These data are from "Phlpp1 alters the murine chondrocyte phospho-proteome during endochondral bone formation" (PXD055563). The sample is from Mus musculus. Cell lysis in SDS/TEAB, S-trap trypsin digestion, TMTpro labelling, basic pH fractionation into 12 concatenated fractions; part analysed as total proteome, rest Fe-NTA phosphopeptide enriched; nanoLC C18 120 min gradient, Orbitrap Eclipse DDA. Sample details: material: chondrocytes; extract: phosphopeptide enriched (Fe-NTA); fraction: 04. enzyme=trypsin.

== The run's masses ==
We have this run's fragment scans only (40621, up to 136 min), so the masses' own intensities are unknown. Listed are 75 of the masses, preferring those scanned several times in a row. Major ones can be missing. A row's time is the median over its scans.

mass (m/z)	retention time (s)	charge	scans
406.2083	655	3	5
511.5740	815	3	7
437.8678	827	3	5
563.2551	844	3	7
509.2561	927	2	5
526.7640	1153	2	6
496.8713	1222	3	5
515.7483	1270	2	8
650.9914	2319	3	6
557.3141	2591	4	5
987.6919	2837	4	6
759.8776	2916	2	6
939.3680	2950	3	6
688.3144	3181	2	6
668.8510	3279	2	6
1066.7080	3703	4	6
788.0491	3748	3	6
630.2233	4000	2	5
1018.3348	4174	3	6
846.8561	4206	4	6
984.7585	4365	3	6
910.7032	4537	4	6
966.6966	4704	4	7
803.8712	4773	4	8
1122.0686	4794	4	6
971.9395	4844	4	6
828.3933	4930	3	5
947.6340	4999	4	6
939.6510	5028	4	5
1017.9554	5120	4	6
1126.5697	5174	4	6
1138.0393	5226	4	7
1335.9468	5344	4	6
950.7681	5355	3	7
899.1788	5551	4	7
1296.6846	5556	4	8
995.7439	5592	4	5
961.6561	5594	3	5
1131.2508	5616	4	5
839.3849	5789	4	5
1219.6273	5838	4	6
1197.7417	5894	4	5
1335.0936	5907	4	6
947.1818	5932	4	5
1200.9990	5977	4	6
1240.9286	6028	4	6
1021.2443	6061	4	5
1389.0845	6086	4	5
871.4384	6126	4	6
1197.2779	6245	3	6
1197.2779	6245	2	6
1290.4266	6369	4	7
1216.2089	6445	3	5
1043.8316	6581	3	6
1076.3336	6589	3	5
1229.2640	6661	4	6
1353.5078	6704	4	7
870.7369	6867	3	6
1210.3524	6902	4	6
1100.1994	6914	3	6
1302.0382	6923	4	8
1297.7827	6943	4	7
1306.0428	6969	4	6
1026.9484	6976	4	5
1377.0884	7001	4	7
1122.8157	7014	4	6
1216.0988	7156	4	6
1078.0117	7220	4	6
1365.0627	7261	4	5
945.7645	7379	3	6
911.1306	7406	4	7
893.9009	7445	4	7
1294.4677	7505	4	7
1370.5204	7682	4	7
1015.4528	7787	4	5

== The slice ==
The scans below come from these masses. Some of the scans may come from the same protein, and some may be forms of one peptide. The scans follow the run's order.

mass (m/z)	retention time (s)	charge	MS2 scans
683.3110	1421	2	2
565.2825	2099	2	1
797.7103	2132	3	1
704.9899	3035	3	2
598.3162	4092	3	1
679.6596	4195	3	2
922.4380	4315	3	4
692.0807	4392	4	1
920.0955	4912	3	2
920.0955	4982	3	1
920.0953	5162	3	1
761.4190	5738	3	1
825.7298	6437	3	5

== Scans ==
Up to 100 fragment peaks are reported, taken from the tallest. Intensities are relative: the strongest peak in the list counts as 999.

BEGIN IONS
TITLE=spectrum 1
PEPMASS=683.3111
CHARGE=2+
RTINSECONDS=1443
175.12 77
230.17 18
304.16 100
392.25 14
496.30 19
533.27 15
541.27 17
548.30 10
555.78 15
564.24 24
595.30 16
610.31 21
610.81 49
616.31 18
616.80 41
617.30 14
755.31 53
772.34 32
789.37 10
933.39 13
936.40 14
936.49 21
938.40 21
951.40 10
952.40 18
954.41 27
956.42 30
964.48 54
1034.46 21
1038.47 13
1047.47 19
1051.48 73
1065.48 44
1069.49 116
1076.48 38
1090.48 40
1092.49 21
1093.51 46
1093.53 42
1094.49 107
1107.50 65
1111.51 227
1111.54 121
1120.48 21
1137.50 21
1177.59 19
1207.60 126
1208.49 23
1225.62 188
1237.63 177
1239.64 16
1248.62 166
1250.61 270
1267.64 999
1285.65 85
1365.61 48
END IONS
Hits:
- (tmtpro)-SSS(ph)RMEER (confidence 65%)
- (tmtpro)-SS(ph)SRMEER (confidence 20%)
Too few site-determining ions to place the modification firmly.
Fragment assignments under the best match:
175.12 → y1+
304.16 → y2+
564.24 → y4+
392.25 → b1+
789.37 → y6-H3PO4+
548.30 → b3-H3PO4+
964.48 → b6-H3PO4+
1093.53 → b7-H3PO4+
1365.61 → p+

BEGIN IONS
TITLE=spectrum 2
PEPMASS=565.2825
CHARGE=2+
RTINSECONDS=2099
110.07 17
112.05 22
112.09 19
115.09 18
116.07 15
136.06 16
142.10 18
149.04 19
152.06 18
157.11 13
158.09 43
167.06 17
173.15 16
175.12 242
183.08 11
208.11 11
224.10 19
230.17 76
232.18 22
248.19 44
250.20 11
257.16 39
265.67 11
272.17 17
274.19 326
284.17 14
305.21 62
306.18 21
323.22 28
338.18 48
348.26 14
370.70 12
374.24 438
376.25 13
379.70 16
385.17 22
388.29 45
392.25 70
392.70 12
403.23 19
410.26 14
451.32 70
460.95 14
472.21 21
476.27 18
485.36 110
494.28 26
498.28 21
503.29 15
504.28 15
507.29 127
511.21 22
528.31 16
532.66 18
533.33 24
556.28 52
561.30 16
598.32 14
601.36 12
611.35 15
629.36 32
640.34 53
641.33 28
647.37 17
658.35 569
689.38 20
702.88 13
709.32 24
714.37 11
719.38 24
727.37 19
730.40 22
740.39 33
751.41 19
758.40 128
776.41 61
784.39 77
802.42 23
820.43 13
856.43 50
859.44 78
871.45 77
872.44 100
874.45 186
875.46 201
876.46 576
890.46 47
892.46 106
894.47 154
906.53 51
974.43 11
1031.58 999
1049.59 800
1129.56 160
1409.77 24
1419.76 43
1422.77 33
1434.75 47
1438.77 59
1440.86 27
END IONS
Hits:
- (tmtpro)-S(ph)PGTEVR (confidence 99%)
Fragment assignments:
175.12 → y1+
274.19 → y2+
403.23 → y3+
504.28 → y4+
561.30 → y5+
658.35 → y6+
472.21 → b1+
157.11 → y1-H2O+
158.09 → y1-NH3+
257.16 → y2-NH3+
640.34 → y6-H2O+
641.33 → y6-NH3+
528.31 → b3-H3PO4+
629.36 → b4-H3PO4+
709.32 → b4-H2O+
758.40 → b5-H3PO4+
556.28 → p-H2O++
1129.56 → p+
385.17 → internal PGTE
112.09 → imm. R-NH3
305.21 → tag ion

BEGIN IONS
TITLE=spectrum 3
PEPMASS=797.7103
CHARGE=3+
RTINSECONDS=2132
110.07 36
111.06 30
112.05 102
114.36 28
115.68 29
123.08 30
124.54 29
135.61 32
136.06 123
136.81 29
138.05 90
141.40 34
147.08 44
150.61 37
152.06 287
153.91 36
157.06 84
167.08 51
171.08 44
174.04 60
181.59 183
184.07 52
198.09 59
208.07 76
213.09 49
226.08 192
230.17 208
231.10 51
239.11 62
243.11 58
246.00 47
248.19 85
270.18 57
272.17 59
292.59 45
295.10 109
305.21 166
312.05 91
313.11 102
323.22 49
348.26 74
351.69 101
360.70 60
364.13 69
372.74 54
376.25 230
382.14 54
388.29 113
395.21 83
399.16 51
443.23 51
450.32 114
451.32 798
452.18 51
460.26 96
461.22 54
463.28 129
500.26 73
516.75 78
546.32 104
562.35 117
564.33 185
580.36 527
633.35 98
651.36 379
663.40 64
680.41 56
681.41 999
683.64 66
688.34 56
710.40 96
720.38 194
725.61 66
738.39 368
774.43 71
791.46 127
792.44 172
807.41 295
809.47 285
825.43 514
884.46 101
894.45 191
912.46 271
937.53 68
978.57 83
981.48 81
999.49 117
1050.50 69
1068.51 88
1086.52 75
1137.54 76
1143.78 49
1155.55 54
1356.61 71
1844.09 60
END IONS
Hits:
- (tmtpro)-ASTSSSSSSSS(ph)NQQTEK(tmtpro) (confidence 55%)
- (tmtpro)-ASTSSSSSSS(ph)SNQQTEK(tmtpro) (confidence 40%)
Too few site-determining ions to place the modification firmly.
Fragment assignments under the best match:
451.32 → y1+
580.36 → y2+
681.41 → y3+
809.47 → y4+
937.53 → y5+
376.25 → b1+
463.28 → b2+
564.33 → b3+
651.36 → b4+
738.39 → b5+
825.43 → b6+
912.46 → b7+
999.49 → b8+
1086.52 → b9+
562.35 → y2-H2O+
663.40 → y3-H2O+
791.46 → y4-H2O+
792.44 → y4-NH3+
460.26 → y5-H2O++
546.32 → b3-H2O+
633.35 → b4-H2O+
720.38 → b5-H2O+
807.41 → b6-H2O+
894.45 → b7-H2O+
981.48 → b8-H2O+
1068.51 → b9-H2O+
1155.55 → b10-H2O+
1356.61 → b12-H3PO4+
348.26 → a1+
710.40 → a5+
884.46 → a7+
213.09 → internal TE-H2O
231.10 → internal TE
243.11 → internal NQ
305.21 → tag ion

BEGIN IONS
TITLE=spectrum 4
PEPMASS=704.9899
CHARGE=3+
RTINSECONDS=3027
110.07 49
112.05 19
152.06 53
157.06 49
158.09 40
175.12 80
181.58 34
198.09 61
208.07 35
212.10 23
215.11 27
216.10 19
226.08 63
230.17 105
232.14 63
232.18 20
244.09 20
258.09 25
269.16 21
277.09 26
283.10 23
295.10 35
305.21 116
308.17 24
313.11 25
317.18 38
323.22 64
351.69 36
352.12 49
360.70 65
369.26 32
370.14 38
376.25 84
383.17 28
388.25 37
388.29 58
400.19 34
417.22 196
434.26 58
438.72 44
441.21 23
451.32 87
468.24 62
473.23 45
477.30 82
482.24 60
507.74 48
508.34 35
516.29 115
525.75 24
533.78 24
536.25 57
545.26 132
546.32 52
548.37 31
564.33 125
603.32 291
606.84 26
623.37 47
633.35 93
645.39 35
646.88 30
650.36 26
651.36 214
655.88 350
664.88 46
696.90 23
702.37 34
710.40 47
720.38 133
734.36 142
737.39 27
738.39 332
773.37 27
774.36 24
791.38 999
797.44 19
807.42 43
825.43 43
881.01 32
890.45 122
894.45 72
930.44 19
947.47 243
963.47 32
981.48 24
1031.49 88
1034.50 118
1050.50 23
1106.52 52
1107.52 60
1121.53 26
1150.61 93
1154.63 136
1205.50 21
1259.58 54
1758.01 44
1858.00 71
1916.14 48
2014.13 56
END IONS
Hits:
- (tmtpro)-ATSSSSS(ph)SSGVGMSVGQGR (confidence 90%)
Fragment assignments:
175.12 → y1+
232.14 → y2+
417.22 → y4+
516.29 → y5+
603.32 → y6+
734.36 → y7+
791.38 → y8+
890.45 → y9+
947.47 → y10+
1034.50 → y11+
1121.53 → y12+
376.25 → b1+
477.30 → b2+
564.33 → b3+
651.36 → b4+
738.39 → b5+
825.43 → b6+
158.09 → y1-NH3+
215.11 → y2-NH3+
400.19 → y4-NH3+
773.37 → y8-H2O+
774.36 → y8-NH3+
930.44 → y10-NH3+
546.32 → b3-H2O+
633.35 → b4-H2O+
720.38 → b5-H2O+
807.42 → b6-H2O+
894.45 → b7-H3PO4+
981.48 → b8-H3PO4+
1205.50 → b10-H2O+
623.37 → a4+
710.40 → a5+
305.21 → tag ion

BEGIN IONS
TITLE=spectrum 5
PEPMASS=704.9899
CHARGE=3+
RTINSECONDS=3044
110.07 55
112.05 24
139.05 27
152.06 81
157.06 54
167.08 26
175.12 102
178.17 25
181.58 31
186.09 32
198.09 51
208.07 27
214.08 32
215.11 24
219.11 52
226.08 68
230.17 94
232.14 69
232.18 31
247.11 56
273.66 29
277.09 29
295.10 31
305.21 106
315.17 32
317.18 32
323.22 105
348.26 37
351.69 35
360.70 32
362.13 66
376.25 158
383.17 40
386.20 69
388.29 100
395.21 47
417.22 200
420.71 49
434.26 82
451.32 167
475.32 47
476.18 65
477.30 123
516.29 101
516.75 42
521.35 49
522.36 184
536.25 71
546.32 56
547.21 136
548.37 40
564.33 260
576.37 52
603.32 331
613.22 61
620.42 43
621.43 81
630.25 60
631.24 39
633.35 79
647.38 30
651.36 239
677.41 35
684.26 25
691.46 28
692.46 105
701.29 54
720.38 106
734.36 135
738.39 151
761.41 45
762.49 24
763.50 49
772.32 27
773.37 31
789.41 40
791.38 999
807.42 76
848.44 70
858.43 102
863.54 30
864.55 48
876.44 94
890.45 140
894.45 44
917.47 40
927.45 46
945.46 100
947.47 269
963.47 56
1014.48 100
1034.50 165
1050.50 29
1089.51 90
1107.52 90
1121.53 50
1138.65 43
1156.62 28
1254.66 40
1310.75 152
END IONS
Hits:
- (tmtpro)-ATSSSS(ph)SSSGVGMSVGQGR (confidence 45%)
- (tmtpro)-ATSSSSS(ph)SSGVGMSVGQGR (confidence 35%)
- (tmtpro)-ATSSS(ph)SSSSGVGMSVGQGR (confidence 15%)
Too few site-determining ions to place the modification firmly.
Fragment assignments under the best match:
175.12 → y1+
232.14 → y2+
417.22 → y4+
516.29 → y5+
603.32 → y6+
734.36 → y7+
791.38 → y8+
890.45 → y9+
947.47 → y10+
1034.50 → y11+
1121.53 → y12+
376.25 → b1+
477.30 → b2+
564.33 → b3+
651.36 → b4+
738.39 → b5+
215.11 → y2-NH3+
773.37 → y8-H2O+
546.32 → b3-H2O+
633.35 → b4-H2O+
720.38 → b5-H2O+
807.42 → b6-H3PO4+
894.45 → b7-H3PO4+
348.26 → a1+
186.09 → internal GQ
305.21 → tag ion

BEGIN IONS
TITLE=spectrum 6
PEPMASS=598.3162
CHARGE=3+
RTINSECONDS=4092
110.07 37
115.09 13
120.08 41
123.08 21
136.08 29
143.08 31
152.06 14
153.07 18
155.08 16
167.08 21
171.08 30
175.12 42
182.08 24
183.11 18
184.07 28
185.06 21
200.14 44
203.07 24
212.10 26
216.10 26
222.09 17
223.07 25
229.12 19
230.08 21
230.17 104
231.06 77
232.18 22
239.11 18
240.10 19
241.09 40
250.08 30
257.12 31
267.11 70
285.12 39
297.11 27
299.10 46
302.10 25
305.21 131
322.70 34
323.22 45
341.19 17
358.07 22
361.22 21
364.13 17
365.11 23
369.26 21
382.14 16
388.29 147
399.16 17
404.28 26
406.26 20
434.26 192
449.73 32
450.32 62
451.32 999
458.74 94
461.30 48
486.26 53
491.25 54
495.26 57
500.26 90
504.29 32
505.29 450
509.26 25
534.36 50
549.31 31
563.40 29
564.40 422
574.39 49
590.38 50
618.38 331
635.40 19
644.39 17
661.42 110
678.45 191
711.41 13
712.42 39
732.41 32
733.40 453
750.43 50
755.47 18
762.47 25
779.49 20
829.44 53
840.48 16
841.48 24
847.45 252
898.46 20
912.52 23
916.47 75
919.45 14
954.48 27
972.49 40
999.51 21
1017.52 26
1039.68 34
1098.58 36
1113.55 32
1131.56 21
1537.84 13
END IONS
Hits:
- (tmtpro)-EALDNS(ph)TNLK(tmtpro) (confidence 99%)
Fragment assignments:
451.32 → y1+
564.40 → y2+
678.45 → y3+
779.49 → y4+
434.26 → b1+
505.29 → b2+
618.38 → b3+
733.40 → b4+
847.45 → b5+
661.42 → y3-NH3+
762.47 → y4-NH3+
829.44 → b5-H2O+
916.47 → b6-H3PO4+
1017.52 → b7-H3PO4+
1131.56 → b8-H3PO4+
406.26 → a1+
590.38 → a3+
216.10 → internal TN
229.12 → internal LD
230.08 → internal DN
305.21 → tag ion

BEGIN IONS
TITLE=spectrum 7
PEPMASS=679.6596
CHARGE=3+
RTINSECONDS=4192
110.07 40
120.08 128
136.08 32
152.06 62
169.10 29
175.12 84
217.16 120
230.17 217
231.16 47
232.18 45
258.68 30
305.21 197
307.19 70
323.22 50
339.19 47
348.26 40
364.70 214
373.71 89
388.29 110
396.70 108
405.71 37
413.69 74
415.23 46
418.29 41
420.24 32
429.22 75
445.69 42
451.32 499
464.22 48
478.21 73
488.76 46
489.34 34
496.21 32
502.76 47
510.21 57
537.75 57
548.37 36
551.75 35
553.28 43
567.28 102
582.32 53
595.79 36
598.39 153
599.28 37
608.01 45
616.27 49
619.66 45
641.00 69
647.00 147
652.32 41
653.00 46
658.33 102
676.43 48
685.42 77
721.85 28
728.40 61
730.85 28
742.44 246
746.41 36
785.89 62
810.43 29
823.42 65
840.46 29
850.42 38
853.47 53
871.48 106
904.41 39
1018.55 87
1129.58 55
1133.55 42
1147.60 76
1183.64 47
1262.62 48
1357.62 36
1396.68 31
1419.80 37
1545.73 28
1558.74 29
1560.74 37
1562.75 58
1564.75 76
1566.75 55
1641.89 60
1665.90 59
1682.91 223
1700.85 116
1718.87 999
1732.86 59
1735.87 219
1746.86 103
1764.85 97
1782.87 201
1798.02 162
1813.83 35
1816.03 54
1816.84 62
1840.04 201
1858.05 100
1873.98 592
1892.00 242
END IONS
Hits:
- (tmtpro)-RM(ox)S(ph)DEFEGSFK(tmtpro) (confidence 99%)
Fragment assignments:
451.32 → y1+
598.39 → y2+
685.42 → y3+
742.44 → y4+
871.48 → y5+
1018.55 → y6+
1147.60 → y7+
1262.62 → y8+
231.16 → b1++
445.69 → b4++
510.21 → b5++
853.47 → y5-H2O+
1129.58 → y7-H2O+
339.19 → b3-H3PO4++
396.70 → b4-H3PO4++
599.28 → b7-H3PO4++
647.00 → p-H3PO4+++
658.33 → p-CH4SO+++
120.08 → imm. F
305.21 → tag ion

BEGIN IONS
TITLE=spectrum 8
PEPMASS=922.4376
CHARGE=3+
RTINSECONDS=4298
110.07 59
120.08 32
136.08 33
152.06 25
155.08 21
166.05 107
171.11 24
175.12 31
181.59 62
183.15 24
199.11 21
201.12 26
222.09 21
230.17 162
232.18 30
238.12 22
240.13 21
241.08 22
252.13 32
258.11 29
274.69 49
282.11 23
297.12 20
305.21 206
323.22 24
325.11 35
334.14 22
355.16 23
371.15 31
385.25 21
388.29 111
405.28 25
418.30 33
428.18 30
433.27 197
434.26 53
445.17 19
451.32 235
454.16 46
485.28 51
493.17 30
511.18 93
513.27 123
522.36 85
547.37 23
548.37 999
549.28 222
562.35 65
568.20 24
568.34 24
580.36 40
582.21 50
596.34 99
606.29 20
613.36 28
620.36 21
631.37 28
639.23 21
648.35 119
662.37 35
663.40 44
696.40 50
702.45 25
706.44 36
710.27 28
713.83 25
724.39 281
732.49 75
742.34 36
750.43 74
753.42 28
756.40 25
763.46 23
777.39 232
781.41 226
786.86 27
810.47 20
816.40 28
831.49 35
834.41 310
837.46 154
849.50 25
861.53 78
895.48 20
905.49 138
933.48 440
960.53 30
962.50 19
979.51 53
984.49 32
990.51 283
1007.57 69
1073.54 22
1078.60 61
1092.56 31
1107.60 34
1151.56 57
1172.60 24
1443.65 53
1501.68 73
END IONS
Hits:
- (tmtpro)-EDVEGVGTS(ph)DGEGAAGLSSDPK(tmtpro) (confidence 70%)
- (tmtpro)-EDVEGVGT(ph)SDGEGAAGLSSDPK(tmtpro) (confidence 25%)
Too few site-determining ions to place the modification firmly.
Fragment assignments under the best match:
451.32 → y1+
548.37 → y2+
274.69 → y2++
663.40 → y3+
750.43 → y4+
837.46 → y5+
1007.57 → y7+
1078.60 → y8+
434.26 → b1+
549.28 → b2+
648.35 → b3+
777.39 → b4+
834.41 → b5+
933.48 → b6+
990.51 → b7+
816.40 → b5-H2O+
1073.54 → b8-H2O+
620.36 → a3+
905.49 → a6+
171.11 → internal GL
201.12 → internal LS
258.11 → internal EGA
305.21 → tag ion

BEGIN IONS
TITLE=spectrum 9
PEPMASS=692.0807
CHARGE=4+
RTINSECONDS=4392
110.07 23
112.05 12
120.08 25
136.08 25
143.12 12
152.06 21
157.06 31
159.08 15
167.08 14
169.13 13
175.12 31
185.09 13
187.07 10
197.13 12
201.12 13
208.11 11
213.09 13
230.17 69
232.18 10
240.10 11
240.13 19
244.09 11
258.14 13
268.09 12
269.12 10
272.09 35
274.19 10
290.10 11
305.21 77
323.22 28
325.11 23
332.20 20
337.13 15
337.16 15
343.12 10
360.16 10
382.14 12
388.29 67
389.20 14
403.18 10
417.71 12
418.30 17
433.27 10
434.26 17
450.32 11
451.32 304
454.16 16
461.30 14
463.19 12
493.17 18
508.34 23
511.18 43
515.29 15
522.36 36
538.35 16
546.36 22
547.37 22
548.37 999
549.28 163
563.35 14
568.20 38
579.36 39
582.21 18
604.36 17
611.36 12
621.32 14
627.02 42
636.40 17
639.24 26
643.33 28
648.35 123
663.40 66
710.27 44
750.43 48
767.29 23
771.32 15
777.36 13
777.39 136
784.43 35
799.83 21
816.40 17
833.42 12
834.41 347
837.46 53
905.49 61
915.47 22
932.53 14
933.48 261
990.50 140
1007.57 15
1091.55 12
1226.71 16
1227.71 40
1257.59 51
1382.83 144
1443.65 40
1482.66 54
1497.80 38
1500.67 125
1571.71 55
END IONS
Hits:
- (tmtpro)-EDVEGVGTS(ph)DGEGAAGLSSDPK(tmtpro) (confidence 95%)
Fragment assignments:
451.32 → y1+
548.37 → y2+
663.40 → y3+
332.20 → y3++
750.43 → y4+
837.46 → y5+
1007.57 → y7+
434.26 → b1+
549.28 → b2+
648.35 → b3+
777.39 → b4+
834.41 → b5+
933.48 → b6+
990.50 → b7+
1091.55 → b8+
932.53 → y6-H2O+
816.40 → b5-H2O+
915.47 → b6-H2O+
905.49 → a6+
159.08 → internal GT
185.09 → internal DP-CO
187.07 → internal EG
201.12 → internal LS
213.09 → internal DP
240.13 → internal VGT-H2O
244.09 → internal GEG
258.14 → internal VGT
272.09 → internal SSD-H2O
290.10 → internal SSD
403.18 → internal LSSD
305.21 → tag ion

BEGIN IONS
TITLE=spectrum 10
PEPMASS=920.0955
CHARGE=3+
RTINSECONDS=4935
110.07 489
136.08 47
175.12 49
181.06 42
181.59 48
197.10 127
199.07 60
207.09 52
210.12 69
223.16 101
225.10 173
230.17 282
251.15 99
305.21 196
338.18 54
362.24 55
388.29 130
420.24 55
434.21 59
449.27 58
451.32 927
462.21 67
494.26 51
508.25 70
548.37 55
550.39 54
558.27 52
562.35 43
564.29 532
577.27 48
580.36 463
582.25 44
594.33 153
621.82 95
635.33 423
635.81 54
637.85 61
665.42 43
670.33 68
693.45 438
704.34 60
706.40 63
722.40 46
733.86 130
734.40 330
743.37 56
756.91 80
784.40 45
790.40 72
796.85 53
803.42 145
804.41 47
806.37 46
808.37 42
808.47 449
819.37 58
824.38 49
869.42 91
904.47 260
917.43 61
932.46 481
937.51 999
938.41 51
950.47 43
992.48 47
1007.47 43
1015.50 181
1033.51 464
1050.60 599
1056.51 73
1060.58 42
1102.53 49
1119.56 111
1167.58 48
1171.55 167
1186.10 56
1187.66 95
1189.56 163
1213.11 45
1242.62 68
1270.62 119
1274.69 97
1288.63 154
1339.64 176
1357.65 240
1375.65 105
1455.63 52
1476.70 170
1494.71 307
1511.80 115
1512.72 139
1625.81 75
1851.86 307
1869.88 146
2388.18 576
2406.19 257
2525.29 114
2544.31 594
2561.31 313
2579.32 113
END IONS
Hits:
- (tmtpro)-GSDAVSETS(ph)S(ph)VSHIEDLEK(tmtpro) (confidence 35%)
- (tmtpro)-GSDAVSET(ph)SS(ph)VSHIEDLEK(tmtpro) (confidence 30%)
- (tmtpro)-GSDAVSET(ph)S(ph)SVSHIEDLEK(tmtpro) (confidence 25%)
Too few site-determining ions to place the modification firmly.
Fragment assignments under the best match:
451.32 → y1+
580.36 → y2+
693.45 → y3+
808.47 → y4+
937.51 → y5+
1050.60 → y6+
1187.66 → y7+
594.33 → y7++
1274.69 → y8+
637.85 → y8++
362.24 → b1+
449.27 → b2+
564.29 → b3+
635.33 → b4+
734.40 → b5+
950.47 → b7+
562.35 → y2-H2O+
803.42 → b6-H2O+
932.46 → b7-H2O+
1033.51 → b8-H2O+
706.40 → a5+
197.10 → internal SH-CO
207.09 → internal SH-H2O
223.16 → internal HI-CO
225.10 → internal SH
251.15 → internal HI
338.18 → internal SHI
110.07 → imm. H
305.21 → tag ion

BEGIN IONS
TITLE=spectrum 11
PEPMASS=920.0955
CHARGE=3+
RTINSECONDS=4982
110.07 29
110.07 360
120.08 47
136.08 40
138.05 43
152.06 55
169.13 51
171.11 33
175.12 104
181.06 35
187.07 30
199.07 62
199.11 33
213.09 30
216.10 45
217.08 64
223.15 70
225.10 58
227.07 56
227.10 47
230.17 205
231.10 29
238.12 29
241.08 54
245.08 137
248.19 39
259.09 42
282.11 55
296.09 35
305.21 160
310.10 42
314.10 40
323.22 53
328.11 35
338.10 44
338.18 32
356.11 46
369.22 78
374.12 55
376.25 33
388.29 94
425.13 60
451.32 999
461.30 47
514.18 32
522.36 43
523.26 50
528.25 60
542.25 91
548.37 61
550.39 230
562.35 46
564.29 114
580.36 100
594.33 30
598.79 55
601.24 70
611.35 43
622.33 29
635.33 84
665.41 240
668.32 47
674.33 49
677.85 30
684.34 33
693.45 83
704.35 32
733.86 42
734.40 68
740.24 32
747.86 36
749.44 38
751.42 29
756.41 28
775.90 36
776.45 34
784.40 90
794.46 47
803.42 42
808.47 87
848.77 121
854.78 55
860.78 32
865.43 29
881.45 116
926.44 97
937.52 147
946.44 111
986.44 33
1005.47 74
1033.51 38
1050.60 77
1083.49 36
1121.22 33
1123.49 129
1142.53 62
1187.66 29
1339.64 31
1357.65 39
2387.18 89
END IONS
Hits:
- (tmtpro)-GSDAVS(ph)ETS(ph)SVSHIEDLEK(tmtpro) (confidence 25%)
- (tmtpro)-GSDAVS(ph)ETSS(ph)VSHIEDLEK(tmtpro) (confidence 25%)
- (tmtpro)-GSDAVS(ph)ETSSVS(ph)HIEDLEK(tmtpro) (confidence 20%)
- (tmtpro)-GSDAVSET(ph)SS(ph)VSHIEDLEK(tmtpro) (confidence 5%)
- another sequence or form (confidence 25%)
Too few site-determining ions to place the modification firmly.
Fragment assignments under the best match:
451.32 → y1+
580.36 → y2+
693.45 → y3+
808.47 → y4+
937.52 → y5+
1050.60 → y6+
1187.66 → y7+
594.33 → y7++
564.29 → b3+
635.33 → b4+
734.40 → b5+
562.35 → y2-H2O+
803.42 → b6-H3PO4+
1033.51 → b8-H3PO4+
338.18 → internal SHI
110.07 → imm. H
305.21 → tag ion

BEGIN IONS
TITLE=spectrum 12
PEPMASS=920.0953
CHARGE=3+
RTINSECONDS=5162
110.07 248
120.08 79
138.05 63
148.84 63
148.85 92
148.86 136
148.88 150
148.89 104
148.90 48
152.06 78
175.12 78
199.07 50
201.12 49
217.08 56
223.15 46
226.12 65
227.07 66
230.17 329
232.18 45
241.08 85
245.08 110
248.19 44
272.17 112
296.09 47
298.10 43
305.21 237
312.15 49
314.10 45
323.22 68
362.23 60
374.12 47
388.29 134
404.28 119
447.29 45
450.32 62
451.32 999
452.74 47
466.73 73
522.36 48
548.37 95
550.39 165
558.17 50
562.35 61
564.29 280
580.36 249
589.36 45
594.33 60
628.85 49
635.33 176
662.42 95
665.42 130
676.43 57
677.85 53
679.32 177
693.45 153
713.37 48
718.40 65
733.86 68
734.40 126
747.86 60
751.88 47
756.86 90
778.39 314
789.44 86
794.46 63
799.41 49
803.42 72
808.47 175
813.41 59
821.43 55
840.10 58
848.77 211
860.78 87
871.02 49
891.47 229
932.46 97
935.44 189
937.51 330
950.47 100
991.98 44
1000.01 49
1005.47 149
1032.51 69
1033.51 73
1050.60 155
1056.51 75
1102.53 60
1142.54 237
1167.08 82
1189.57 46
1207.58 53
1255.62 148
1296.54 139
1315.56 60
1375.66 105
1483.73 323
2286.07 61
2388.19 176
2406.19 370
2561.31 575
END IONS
Hits:
- (tmtpro)-GSDAVSETSS(ph)VS(ph)HIEDLEK(tmtpro) (confidence 35%)
- (tmtpro)-GSDAVSETS(ph)SVS(ph)HIEDLEK(tmtpro) (confidence 30%)
- (tmtpro)-GSDAVSET(ph)SSVS(ph)HIEDLEK(tmtpro) (confidence 25%)
Too few site-determining ions to place the modification firmly.
Fragment assignments under the best match:
451.32 → y1+
580.36 → y2+
693.45 → y3+
808.47 → y4+
937.51 → y5+
1050.60 → y6+
594.33 → y7++
362.23 → b1+
564.29 → b3+
635.33 → b4+
734.40 → b5+
821.43 → b6+
950.47 → b7+
562.35 → y2-H2O+
628.85 → y8-H3PO4++
803.42 → b6-H2O+
932.46 → b7-H2O+
1033.51 → b8-H2O+
1207.58 → b10-H3PO4+
110.07 → imm. H
305.21 → tag ion

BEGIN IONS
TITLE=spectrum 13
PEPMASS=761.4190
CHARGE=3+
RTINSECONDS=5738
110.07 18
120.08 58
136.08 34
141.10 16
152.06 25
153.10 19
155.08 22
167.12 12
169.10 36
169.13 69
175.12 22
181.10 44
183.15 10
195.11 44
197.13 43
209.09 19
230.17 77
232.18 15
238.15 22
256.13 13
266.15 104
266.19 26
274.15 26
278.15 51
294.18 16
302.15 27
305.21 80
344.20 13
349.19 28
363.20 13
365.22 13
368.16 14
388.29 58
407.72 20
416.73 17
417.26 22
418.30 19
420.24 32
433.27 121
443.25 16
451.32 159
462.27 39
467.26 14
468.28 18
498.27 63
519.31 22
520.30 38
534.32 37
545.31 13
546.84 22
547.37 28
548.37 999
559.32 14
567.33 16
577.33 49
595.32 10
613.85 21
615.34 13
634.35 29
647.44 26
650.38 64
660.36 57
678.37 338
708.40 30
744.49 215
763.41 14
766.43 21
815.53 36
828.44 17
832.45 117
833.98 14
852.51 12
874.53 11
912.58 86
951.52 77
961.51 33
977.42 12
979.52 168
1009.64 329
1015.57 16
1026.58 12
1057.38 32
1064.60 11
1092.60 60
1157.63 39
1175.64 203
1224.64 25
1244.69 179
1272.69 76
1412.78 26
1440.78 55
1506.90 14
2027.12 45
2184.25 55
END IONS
Hits:
- (tmtpro)-QSGTPGFLT(ph)PPAPVPK(tmtpro) (confidence 99%)
Fragment assignments:
451.32 → y1+
548.37 → y2+
647.44 → y3+
744.49 → y4+
815.53 → y5+
912.58 → y6+
1009.64 → y7+
433.27 → b1+
520.30 → b2+
577.33 → b3+
678.37 → b4+
832.45 → b6+
979.52 → b7+
1092.60 → b8+
546.84 → y8-H3PO4++
1506.90 → y12-H3PO4+
559.32 → b3-H2O+
660.36 → b4-H2O+
961.51 → b7-H2O+
1175.64 → b9-H3PO4+
1272.69 → b10-H3PO4+
1440.78 → b12-H3PO4+
650.38 → a4+
951.52 → a7+
1064.60 → a8+
141.10 → internal PA-CO
155.08 → internal PG
167.12 → internal PP-CO
169.10 → internal PA
169.13 → internal PV-CO
195.11 → internal PP
197.13 → internal PV
256.13 → internal GTP
266.15 → internal PPA
294.18 → internal PVP
302.15 → internal PGF
363.20 → internal PPAP
365.22 → internal PAPV
462.27 → internal PPAPV
120.08 → imm. F
305.21 → tag ion

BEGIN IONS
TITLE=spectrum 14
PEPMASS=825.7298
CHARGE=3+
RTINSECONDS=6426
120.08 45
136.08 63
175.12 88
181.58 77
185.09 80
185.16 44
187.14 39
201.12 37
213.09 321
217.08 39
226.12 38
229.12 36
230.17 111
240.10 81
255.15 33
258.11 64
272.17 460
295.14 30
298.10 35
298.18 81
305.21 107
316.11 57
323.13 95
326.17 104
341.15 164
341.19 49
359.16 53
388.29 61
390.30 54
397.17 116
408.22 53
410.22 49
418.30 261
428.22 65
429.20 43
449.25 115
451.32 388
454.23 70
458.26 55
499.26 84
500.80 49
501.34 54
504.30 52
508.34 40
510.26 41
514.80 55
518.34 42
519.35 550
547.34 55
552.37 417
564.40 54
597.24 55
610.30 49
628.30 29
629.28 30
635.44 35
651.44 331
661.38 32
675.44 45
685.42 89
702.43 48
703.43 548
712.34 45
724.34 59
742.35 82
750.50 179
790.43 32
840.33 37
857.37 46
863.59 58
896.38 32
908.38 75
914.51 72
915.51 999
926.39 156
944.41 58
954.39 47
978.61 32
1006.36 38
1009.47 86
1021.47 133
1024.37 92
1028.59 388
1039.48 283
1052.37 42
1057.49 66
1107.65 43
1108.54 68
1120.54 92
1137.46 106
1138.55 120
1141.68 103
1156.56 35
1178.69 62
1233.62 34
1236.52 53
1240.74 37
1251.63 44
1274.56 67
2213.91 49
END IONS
Hits:
- (tmtpro)-LTPSPDIIVLS(ph)DNEASS(ph)PR (confidence 98%)
Fragment assignments:
175.12 → y1+
272.17 → y2+
597.24 → y5+
840.33 → y7+
418.30 → b1+
519.35 → b2+
703.43 → b4+
915.51 → b6+
1028.59 → b7+
1141.68 → b8+
1240.74 → b9+
255.15 → y2-NH3+
341.19 → y3-H3PO4+
428.22 → y4-H3PO4+
499.26 → y5-H3PO4+
628.30 → y6-H3PO4+
742.35 → y7-H3PO4+
857.37 → y8-H3PO4+
1024.37 → y9-H3PO4+
1137.46 → y10-H3PO4+
1236.52 → y11-H3PO4+
501.34 → b2-H2O+
685.42 → b4-H2O+
390.30 → a1+
675.44 → a4+
185.09 → internal PS
201.12 → internal DI-CO
213.09 → internal PD
229.12 → internal DI
326.17 → internal PDI
397.17 → internal PSPD
510.26 → internal PSPDI
305.21 → tag ion

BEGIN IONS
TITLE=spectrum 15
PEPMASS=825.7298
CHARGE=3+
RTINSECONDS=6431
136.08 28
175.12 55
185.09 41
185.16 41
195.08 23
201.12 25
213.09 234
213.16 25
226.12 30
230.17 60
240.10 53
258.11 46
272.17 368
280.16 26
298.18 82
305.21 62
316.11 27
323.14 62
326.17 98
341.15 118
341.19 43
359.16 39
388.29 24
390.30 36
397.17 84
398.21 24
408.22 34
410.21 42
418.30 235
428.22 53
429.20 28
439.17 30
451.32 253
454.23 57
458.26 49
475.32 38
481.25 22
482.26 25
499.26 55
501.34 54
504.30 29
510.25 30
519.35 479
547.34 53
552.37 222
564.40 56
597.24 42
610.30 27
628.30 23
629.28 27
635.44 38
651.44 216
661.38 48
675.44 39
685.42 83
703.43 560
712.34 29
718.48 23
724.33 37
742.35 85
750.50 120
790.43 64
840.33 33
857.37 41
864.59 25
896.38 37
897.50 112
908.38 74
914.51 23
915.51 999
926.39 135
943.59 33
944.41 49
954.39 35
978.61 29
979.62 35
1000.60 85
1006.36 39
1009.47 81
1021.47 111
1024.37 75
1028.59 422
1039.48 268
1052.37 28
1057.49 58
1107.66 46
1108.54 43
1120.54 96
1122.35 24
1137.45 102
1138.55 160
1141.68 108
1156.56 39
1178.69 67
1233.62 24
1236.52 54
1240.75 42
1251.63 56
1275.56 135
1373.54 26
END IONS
The same precursor as scan 14 and at about the same time. Recurring here: scan 14's b6+, b7+, b8+, b9+, y1+, y2+, y5+ and y7+.
Hits:
- (tmtpro)-LTPSPDIIVLS(ph)DNEASS(ph)PR (confidence 99%)
Fragment assignments:
175.12 → y1+
272.17 → y2+
439.17 → y3+
597.24 → y5+
840.33 → y7+
1122.35 → y9+
418.30 → b1+
519.35 → b2+
703.43 → b4+
915.51 → b6+
1028.59 → b7+
1141.68 → b8+
1240.75 → b9+
341.19 → y3-H3PO4+
428.22 → y4-H3PO4+
499.26 → y5-H3PO4+
628.30 → y6-H3PO4+
742.35 → y7-H3PO4+
857.37 → y8-H3PO4+
1024.37 → y9-H3PO4+
1137.45 → y10-H3PO4+
1236.52 → y11-H3PO4+
501.34 → b2-H2O+
685.42 → b4-H2O+
897.50 → b6-H2O+
390.30 → a1+
675.44 → a4+
1000.60 → a7+
185.09 → internal PS
185.16 → internal IV-CO
213.09 → internal PD
213.16 → internal IV
326.17 → internal PDI
397.17 → internal PSPD
510.25 → internal PSPDI
305.21 → tag ion

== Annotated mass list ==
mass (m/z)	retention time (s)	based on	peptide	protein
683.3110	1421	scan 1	(tmtpro)-SSS(ph)RMEER (site uncertain)	Gatad2b
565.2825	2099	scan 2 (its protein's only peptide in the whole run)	(tmtpro)-S(ph)PGTEVR	Kctd3 (rests on one peptide)
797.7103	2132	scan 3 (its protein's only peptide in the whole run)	(tmtpro)-ASTSSSSSSSS(ph)NQQTEK(tmtpro) (site uncertain)	Ube2e1 (rests on one peptide)
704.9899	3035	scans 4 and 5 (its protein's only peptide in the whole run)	(tmtpro)-ATSSSSS(ph)SSGVGMSVGQGR	Lmnb2 (rests on one peptide)
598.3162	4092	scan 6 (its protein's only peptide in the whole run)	(tmtpro)-EALDNS(ph)TNLK(tmtpro)	Tecpr1 (rests on one peptide)
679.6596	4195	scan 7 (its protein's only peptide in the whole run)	(tmtpro)-RM(ox)S(ph)DEFEGSFK(tmtpro)	Bad (rests on one peptide)
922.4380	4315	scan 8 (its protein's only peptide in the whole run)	(tmtpro)-EDVEGVGTS(ph)DGEGAAGLSSDPK(tmtpro) (site uncertain)	Cdc26 (rests on one peptide)
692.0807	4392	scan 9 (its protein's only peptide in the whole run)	(tmtpro)-EDVEGVGTS(ph)DGEGAAGLSSDPK(tmtpro)	Cdc26 (rests on one peptide)
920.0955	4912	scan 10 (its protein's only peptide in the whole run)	(tmtpro)-GSDAVSETS(ph)S(ph)VSHIEDLEK(tmtpro) (site uncertain)	Pdxdc1 (rests on one peptide)
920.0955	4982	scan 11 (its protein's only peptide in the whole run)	(tmtpro)-GSDAVS(ph)ETS(ph)SVSHIEDLEK(tmtpro) (only a guess)	Pdxdc1, if the peptide is right (rests on one peptide)
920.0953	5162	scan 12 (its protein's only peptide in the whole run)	(tmtpro)-GSDAVSETSS(ph)VS(ph)HIEDLEK(tmtpro) (site uncertain)	Pdxdc1 (rests on one peptide)
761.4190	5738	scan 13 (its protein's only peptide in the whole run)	(tmtpro)-QSGTPGFLT(ph)PPAPVPK(tmtpro)	Wnk1 (rests on one peptide)
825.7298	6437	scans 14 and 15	(tmtpro)-LTPSPDIIVLS(ph)DNEASS(ph)PR	Gatad2b

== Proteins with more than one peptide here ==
- Scans 1, 14 and 15: 2 peptides of Transcriptional repressor p66-beta (Gatad2b, Q8VHR5). These scans cover residues 120-146 of its 594 residues.